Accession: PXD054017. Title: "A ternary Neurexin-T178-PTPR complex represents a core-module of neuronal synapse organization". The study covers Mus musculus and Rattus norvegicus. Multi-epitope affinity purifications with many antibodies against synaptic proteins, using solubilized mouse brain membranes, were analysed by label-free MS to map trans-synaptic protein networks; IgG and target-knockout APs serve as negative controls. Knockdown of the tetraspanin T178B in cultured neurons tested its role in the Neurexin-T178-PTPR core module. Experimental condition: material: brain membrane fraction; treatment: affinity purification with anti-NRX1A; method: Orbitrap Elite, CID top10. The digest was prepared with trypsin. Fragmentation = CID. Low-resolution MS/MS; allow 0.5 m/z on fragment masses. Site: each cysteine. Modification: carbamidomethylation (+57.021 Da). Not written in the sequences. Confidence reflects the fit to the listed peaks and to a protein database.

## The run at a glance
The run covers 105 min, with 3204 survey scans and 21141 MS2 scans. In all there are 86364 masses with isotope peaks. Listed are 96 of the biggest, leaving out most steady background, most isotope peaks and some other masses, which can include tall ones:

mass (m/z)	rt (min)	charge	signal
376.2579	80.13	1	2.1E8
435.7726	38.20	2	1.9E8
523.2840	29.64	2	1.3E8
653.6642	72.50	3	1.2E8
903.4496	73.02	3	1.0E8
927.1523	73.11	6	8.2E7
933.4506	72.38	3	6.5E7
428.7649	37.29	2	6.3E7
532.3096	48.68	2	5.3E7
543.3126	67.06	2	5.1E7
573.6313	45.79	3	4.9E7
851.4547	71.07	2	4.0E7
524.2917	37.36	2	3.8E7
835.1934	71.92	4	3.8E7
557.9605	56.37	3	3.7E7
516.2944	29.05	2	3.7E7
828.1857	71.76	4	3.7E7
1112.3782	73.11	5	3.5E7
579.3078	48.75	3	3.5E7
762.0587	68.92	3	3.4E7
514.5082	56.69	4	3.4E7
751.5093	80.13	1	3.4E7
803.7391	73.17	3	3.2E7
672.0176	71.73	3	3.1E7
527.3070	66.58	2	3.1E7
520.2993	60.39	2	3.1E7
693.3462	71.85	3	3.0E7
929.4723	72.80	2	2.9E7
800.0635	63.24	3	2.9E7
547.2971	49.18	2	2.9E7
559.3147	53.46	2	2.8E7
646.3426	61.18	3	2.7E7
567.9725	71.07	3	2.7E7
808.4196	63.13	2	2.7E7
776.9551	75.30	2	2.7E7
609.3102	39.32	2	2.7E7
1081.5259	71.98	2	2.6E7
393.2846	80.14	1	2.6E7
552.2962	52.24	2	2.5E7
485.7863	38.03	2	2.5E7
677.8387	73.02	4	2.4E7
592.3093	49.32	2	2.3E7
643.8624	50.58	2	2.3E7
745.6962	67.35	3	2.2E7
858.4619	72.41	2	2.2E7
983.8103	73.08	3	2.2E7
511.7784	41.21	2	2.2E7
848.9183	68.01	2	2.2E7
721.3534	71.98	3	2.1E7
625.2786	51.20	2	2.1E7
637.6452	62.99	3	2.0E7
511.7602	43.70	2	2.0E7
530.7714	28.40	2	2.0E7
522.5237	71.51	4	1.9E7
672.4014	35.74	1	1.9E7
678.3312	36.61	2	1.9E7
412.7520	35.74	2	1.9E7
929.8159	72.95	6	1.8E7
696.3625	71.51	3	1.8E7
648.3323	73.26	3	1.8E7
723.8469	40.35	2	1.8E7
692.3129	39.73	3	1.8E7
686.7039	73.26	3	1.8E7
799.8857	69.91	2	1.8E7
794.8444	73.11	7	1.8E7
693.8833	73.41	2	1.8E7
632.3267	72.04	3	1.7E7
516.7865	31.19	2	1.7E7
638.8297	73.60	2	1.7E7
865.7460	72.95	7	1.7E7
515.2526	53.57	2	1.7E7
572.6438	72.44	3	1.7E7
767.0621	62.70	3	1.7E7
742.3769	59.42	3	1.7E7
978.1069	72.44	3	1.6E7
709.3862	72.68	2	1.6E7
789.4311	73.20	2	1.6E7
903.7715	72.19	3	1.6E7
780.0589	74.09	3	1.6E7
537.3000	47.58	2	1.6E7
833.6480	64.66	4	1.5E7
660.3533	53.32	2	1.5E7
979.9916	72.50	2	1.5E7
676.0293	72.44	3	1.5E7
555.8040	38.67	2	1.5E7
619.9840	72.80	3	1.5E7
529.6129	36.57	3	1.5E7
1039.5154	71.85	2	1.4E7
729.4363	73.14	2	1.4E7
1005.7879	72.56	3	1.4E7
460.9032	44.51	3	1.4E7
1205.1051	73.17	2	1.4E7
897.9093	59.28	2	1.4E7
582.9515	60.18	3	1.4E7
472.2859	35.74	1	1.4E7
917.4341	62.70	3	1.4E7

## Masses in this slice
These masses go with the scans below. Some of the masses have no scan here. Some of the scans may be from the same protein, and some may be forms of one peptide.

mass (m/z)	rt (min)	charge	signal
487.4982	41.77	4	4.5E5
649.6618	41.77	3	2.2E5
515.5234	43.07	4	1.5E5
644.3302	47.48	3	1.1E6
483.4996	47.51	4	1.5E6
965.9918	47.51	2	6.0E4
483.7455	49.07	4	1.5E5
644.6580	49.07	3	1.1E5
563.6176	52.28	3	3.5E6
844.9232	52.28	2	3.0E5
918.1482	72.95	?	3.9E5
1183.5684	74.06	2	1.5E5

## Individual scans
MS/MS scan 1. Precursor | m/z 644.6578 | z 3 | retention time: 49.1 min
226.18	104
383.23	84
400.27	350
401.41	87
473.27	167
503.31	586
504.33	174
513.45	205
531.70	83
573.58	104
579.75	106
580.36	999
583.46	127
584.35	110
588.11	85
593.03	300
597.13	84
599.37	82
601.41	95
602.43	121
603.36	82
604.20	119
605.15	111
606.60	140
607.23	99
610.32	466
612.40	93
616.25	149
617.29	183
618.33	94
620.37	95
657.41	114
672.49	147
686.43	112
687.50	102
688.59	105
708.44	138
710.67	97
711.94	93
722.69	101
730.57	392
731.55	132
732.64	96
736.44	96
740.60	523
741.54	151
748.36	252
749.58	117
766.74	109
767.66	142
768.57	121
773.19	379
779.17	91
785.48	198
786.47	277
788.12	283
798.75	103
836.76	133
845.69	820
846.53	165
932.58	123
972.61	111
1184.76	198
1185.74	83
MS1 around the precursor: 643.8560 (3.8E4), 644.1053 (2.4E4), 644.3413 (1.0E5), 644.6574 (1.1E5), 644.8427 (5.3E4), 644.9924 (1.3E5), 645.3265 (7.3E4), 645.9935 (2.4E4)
Matched peaks:
| m/z | ion |
|---|---|
| 400.27 | y3 |
| 513.45 | y4 |
| 740.60 | y6 |
| 972.61 | y8 |
| 1184.76 | y10 |
| 593.03 | y10++ |
| 730.57 | y12++ |
| 788.12 | y13++ |
| 845.69 | y14++ |
| 473.27 | b4 |
| 620.37 | b5 |
| 531.70 | b9++ |
| 597.13 | b10++ |
| 710.67 | b12++ |
| 401.41 | y3 isotope |
| 741.54 | y6 isotope |
| 1185.74 | y10 isotope |
Candidate: NKN[+0.9840]DFKPDTMINLPQR (confidence 75%) or N[+0.9840]KNDFKPDTMINLPQR (confidence 20%)
Protein: RIKEN cDNA D430041D05 gene (D430041D05Rik, A0A2R8VKG2)

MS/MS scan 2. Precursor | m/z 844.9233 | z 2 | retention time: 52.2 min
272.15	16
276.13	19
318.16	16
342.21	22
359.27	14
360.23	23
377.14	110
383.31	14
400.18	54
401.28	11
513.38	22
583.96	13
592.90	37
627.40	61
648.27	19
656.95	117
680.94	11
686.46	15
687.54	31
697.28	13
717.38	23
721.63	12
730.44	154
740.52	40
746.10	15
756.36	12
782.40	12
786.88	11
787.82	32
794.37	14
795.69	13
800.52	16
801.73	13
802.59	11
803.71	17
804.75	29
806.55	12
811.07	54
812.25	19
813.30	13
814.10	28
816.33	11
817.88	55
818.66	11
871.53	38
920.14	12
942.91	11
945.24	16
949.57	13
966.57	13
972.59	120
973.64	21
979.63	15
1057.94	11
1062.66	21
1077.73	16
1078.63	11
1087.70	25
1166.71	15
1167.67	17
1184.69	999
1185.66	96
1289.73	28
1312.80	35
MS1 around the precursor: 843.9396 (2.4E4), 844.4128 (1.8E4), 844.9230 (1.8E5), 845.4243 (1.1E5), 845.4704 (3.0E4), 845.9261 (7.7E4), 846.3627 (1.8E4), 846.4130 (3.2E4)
Matched peaks:
| m/z | ion |
|---|---|
| 400.18 | y3 |
| 513.38 | y4 |
| 627.40 | y5 |
| 740.52 | y6 |
| 871.53 | y7 |
| 972.59 | y8 |
| 1087.70 | y9 |
| 1184.69 | y10 |
| 592.90 | y10++ |
| 1312.80 | y11 |
| 656.95 | y11++ |
| 730.44 | y12++ |
| 787.82 | y13++ |
| 377.14 | b3 |
| 717.38 | b6 |
| 1062.66 | b9 |
| 1289.73 | b11 |
| 360.23 | b3-NH3 |
| 401.28 | y3 isotope |
| 973.64 | y8 isotope |
| 1185.66 | y10 isotope |
Candidate: NDFKPDTMINLPQR (confidence 99%)
Protein: RIKEN cDNA D430041D05 gene (D430041D05Rik, A0A2R8VKG2)

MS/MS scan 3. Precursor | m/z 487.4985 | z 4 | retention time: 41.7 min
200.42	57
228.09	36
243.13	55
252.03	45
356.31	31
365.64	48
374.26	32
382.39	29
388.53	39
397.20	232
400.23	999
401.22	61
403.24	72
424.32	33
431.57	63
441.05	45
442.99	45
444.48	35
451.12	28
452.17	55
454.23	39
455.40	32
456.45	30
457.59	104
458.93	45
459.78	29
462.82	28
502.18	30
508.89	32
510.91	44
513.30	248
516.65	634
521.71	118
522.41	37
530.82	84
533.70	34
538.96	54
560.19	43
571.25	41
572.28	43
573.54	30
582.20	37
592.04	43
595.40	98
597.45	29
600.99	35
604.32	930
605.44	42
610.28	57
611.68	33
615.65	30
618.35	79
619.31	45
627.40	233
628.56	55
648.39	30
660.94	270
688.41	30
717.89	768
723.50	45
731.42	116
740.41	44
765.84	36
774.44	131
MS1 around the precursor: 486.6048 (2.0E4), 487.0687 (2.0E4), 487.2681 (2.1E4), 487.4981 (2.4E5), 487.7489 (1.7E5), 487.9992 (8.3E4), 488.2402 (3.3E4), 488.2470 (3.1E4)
Relative to scan 2, this peptide measures about 258.13 Da heavier. Recurring here: that scan's y3, y4, y5 and y6.
Matched peaks:
| m/z | ion |
|---|---|
| 400.23 | y3 |
| 513.30 | y4 |
| 627.40 | y5 |
| 740.41 | y6 |
| 243.13 | b2 |
| 530.82 | b9++ |
| 604.32 | b10++ |
| 660.94 | b11++ |
| 717.89 | b12++ |
| 774.44 | b13++ |
| 516.65 | b13+++ |
| 521.71 | b9-H2O++ |
| 595.40 | b10-H2O++ |
| 401.22 | y3 isotope |
| 628.56 | y5 isotope |
Candidate: NKNDFKPDTM[+15.9949]INLPQR (confidence 99%)
Protein: RIKEN cDNA D430041D05 gene (D430041D05Rik, A0A2R8VKG2)

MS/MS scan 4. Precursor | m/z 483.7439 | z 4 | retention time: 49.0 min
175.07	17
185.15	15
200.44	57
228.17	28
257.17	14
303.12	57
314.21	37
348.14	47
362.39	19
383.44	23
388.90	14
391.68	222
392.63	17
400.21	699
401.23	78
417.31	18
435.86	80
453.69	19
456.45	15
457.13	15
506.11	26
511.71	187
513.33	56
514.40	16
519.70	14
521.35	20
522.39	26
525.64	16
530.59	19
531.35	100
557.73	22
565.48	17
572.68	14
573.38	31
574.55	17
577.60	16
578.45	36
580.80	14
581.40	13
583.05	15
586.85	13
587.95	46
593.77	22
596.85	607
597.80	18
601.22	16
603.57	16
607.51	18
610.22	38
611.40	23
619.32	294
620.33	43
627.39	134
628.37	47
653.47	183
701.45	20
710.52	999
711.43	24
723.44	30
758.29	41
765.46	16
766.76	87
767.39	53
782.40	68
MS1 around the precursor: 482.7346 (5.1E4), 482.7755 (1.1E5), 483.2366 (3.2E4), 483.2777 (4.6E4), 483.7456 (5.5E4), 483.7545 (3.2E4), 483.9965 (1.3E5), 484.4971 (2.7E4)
Against scan 3, this peptide measures about 15.02 Da lighter. Shared peaks include that scan's y3, y4 and y5. Moved by the same mass, divided by the ion's charge: that scan's b10++ to 596.85, b11++ to 653.47, b12++ to 710.52, b13++ to 766.76, b13+++ to 511.71.
Matched peaks:
| m/z | ion |
|---|---|
| 303.12 | y2 |
| 400.21 | y3 |
| 513.33 | y4 |
| 627.39 | y5 |
| 314.21 | y5++ |
| 531.35 | b9++ |
| 596.85 | b10++ |
| 653.47 | b11++ |
| 435.86 | b11+++ |
| 710.52 | b12++ |
| 766.76 | b13++ |
| 511.71 | b13+++ |
| 723.44 | y6-NH3 |
| 401.23 | y3 isotope |
| 514.40 | y4 isotope |
| 628.37 | y5 isotope |
Candidate: N[+0.9840]KNDFKPDTMINLPQR (confidence 55%) or NKN[+0.9840]DFKPDTMINLPQR (confidence 35%)
Protein: RIKEN cDNA D430041D05 gene (D430041D05Rik, A0A2R8VKG2)

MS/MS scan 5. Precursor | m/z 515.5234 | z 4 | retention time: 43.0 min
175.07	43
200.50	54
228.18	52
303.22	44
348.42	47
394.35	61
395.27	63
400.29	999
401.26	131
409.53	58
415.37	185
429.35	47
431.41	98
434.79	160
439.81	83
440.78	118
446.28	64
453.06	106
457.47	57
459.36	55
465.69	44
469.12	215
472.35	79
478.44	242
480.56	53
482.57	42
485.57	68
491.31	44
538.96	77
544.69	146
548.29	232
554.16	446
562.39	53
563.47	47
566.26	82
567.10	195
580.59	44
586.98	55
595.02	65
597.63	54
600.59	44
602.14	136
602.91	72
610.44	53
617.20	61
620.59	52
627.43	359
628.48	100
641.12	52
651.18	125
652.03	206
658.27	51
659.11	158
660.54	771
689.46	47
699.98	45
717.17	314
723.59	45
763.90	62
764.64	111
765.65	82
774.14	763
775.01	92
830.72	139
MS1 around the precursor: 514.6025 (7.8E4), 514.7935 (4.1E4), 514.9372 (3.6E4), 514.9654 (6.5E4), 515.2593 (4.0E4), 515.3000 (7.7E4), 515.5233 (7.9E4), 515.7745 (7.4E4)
Compared with scan 3, the neutral mass is about 112.10 Da heavier. Shared peaks include scan 3's y3 and y5. Shifted by that mass, divided by the ion's charge: scan 3's b10++ to 660.54 (b11++ here), b11++ to 717.17 (b12++ here), b12++ to 774.14 (b13++ here), b13++ to 830.72 (b14++ here), b13+++ to 554.16 (b14+++ here).
Matched peaks:
| m/z | ion |
|---|---|
| 175.07 | y1 |
| 303.22 | y2 |
| 400.29 | y3 |
| 627.43 | y5 |
| 595.02 | b10++ |
| 660.54 | b11++ |
| 440.78 | b11+++ |
| 717.17 | b12++ |
| 774.14 | b13++ |
| 830.72 | b14++ |
| 554.16 | b14+++ |
| 544.69 | y9++ or b9++ |
| 401.26 | y3 isotope |
| 628.48 | y5 isotope |
Candidate: KNKNDFKPDTMINLPQR (confidence 99%)
Protein: RIKEN cDNA D430041D05 gene (D430041D05Rik, A0A2R8VKG2)

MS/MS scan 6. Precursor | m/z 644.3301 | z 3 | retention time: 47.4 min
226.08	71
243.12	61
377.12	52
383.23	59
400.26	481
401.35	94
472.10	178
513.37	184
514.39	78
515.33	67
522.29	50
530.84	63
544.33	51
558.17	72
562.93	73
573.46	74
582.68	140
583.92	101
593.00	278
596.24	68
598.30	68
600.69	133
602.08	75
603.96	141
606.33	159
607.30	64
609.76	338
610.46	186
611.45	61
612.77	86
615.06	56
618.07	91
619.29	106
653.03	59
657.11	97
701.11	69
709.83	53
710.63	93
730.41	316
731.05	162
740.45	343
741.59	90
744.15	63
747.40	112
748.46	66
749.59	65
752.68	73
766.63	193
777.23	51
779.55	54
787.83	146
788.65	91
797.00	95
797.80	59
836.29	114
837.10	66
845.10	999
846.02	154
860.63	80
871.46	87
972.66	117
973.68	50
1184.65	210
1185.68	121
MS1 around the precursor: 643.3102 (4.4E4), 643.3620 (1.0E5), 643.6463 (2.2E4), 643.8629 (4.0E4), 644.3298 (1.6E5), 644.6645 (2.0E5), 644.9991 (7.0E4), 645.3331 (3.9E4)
Against scan 3, this peptide measures about 16.00 Da lighter. Shared peaks include that scan's b2, b9++, y3, y4 and y6. Shifted by that mass, divided by the ion's charge: scan 3's b10++ to 596.24, b11++ to 653.03, b12++ to 709.83, b13++ to 766.63.
Matched peaks:
| m/z | ion |
|---|---|
| 400.26 | y3 |
| 513.37 | y4 |
| 740.45 | y6 |
| 871.46 | y7 |
| 972.66 | y8 |
| 544.33 | y9++ |
| 1184.65 | y10 |
| 593.00 | y10++ |
| 657.11 | y11++ |
| 730.41 | y12++ |
| 787.83 | y13++ |
| 845.10 | y14++ |
| 606.33 | y15+++ |
| 243.12 | b2 |
| 619.29 | b5 |
| 747.40 | b6 |
| 530.84 | b9++ |
| 596.24 | b10++ |
| 653.03 | b11++ |
| 709.83 | b12++ |
| 766.63 | b13++ |
| 383.23 | y3-NH3 |
| 226.08 | b2-NH3 |
| 401.35 | y3 isotope |
| 514.39 | y4 isotope |
| 741.59 | y6 isotope |
| 748.46 | b6 isotope |
| 973.68 | y8 isotope |
| 1185.68 | y10 isotope |
Candidate: NKNDFKPDTMINLPQR (confidence 99%)
Protein: RIKEN cDNA D430041D05 gene (D430041D05Rik, A0A2R8VKG2)

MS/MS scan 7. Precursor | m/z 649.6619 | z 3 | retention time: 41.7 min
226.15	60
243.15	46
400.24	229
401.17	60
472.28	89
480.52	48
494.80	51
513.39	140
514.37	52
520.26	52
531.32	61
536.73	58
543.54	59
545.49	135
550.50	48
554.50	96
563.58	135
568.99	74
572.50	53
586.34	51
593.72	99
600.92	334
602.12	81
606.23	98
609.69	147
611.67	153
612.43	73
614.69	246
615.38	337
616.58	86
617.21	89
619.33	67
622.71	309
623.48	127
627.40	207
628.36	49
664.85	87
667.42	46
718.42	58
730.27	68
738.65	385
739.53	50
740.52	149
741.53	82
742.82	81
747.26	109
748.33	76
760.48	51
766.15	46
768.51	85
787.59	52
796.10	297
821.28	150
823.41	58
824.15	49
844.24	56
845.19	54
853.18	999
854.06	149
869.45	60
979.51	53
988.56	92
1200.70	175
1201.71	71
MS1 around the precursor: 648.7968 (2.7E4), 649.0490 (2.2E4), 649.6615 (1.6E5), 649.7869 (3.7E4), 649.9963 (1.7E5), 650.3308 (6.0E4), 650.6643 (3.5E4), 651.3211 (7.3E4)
The same neutral mass as scan 3, in a different charge state and at about the same time. Shared peaks include that scan's b2, y3, y4, y5 and y6.
Matched peaks:
| m/z | ion |
|---|---|
| 400.24 | y3 |
| 513.39 | y4 |
| 627.40 | y5 |
| 740.52 | y6 |
| 988.56 | y8 |
| 494.80 | y8++ |
| 1200.70 | y10 |
| 600.92 | y10++ |
| 664.85 | y11++ |
| 738.65 | y12++ |
| 796.10 | y13++ |
| 853.18 | y14++ |
| 611.67 | y15+++ |
| 243.15 | b2 |
| 472.28 | b4 |
| 619.33 | b5 |
| 480.52 | b8++ |
| 869.45 | y7-H2O |
| 226.15 | b2-NH3 |
| 401.17 | y3 isotope |
| 514.37 | y4 isotope |
| 628.36 | y5 isotope |
| 741.53 | y6 isotope |
| 1201.71 | y10 isotope |
Candidate: NKNDFKPDTM[+15.9949]INLPQR (confidence 99%)
Protein: RIKEN cDNA D430041D05 gene (D430041D05Rik, A0A2R8VKG2)

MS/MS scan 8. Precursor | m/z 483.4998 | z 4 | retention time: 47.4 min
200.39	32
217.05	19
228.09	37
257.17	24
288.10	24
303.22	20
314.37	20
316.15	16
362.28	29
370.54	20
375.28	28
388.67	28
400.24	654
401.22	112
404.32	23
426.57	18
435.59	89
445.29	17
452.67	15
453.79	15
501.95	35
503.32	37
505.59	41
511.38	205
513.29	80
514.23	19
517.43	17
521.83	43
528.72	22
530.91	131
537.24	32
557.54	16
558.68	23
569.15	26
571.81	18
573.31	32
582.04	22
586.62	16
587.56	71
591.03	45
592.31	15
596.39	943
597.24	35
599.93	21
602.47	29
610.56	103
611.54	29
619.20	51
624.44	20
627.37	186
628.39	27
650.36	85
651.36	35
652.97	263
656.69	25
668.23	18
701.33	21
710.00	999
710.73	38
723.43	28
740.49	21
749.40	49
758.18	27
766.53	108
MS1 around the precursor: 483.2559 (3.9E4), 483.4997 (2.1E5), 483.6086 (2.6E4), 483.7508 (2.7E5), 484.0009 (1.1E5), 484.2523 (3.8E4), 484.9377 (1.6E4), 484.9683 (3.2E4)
Same neutral mass as scan 6, in a different charge state and at about the same time. Shared peaks include that scan's b9++, b10++, b11++, b12++, b13++, y3, y4 and y6.
Matched peaks:
| m/z | ion |
|---|---|
| 400.24 | y3 |
| 513.29 | y4 |
| 627.37 | y5 |
| 740.49 | y6 |
| 619.20 | b5 |
| 530.91 | b9++ |
| 596.39 | b10++ |
| 652.97 | b11++ |
| 435.59 | b11+++ |
| 710.00 | b12++ |
| 766.53 | b13++ |
| 511.38 | b13+++ |
| 401.22 | y3 isotope |
| 514.23 | y4 isotope |
| 628.39 | y5 isotope |
Candidate: NKNDFKPDTMINLPQR (confidence 99%)
Protein: RIKEN cDNA D430041D05 gene (D430041D05Rik, A0A2R8VKG2)

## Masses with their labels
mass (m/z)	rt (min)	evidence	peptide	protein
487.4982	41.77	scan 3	NKNDFKPDTM[+15.9949]INLPQR	RIKEN cDNA D430041D05 gene (A0A2R8VKG2)
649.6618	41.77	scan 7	NKNDFKPDTM[+15.9949]INLPQR	RIKEN cDNA D430041D05 gene (A0A2R8VKG2)
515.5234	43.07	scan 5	KNKNDFKPDTMINLPQR	RIKEN cDNA D430041D05 gene (A0A2R8VKG2)
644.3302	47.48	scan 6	NKNDFKPDTMINLPQR	RIKEN cDNA D430041D05 gene (A0A2R8VKG2)
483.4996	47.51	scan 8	NKNDFKPDTMINLPQR	RIKEN cDNA D430041D05 gene (A0A2R8VKG2)
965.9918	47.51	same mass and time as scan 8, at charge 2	NKNDFKPDTMINLPQR	RIKEN cDNA D430041D05 gene (A0A2R8VKG2)
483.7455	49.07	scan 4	N[+0.9840]KNDFKPDTMINLPQR (site uncertain)	RIKEN cDNA D430041D05 gene (A0A2R8VKG2)
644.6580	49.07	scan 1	NKN[+0.9840]DFKPDTMINLPQR (site uncertain)	RIKEN cDNA D430041D05 gene (A0A2R8VKG2)
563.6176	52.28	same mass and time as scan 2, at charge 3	NDFKPDTMINLPQR	RIKEN cDNA D430041D05 gene (A0A2R8VKG2)
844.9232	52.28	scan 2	NDFKPDTMINLPQR	RIKEN cDNA D430041D05 gene (A0A2R8VKG2)
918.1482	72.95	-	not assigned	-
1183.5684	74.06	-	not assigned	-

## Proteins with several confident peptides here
- Scans 1, 2, 3, 4, 5, 6, 7 and 8: 3 peptides of RIKEN cDNA D430041D05 gene (D430041D05Rik, A0A2R8VKG2). These scans cover residues 1458-1474 of its 2099 residues.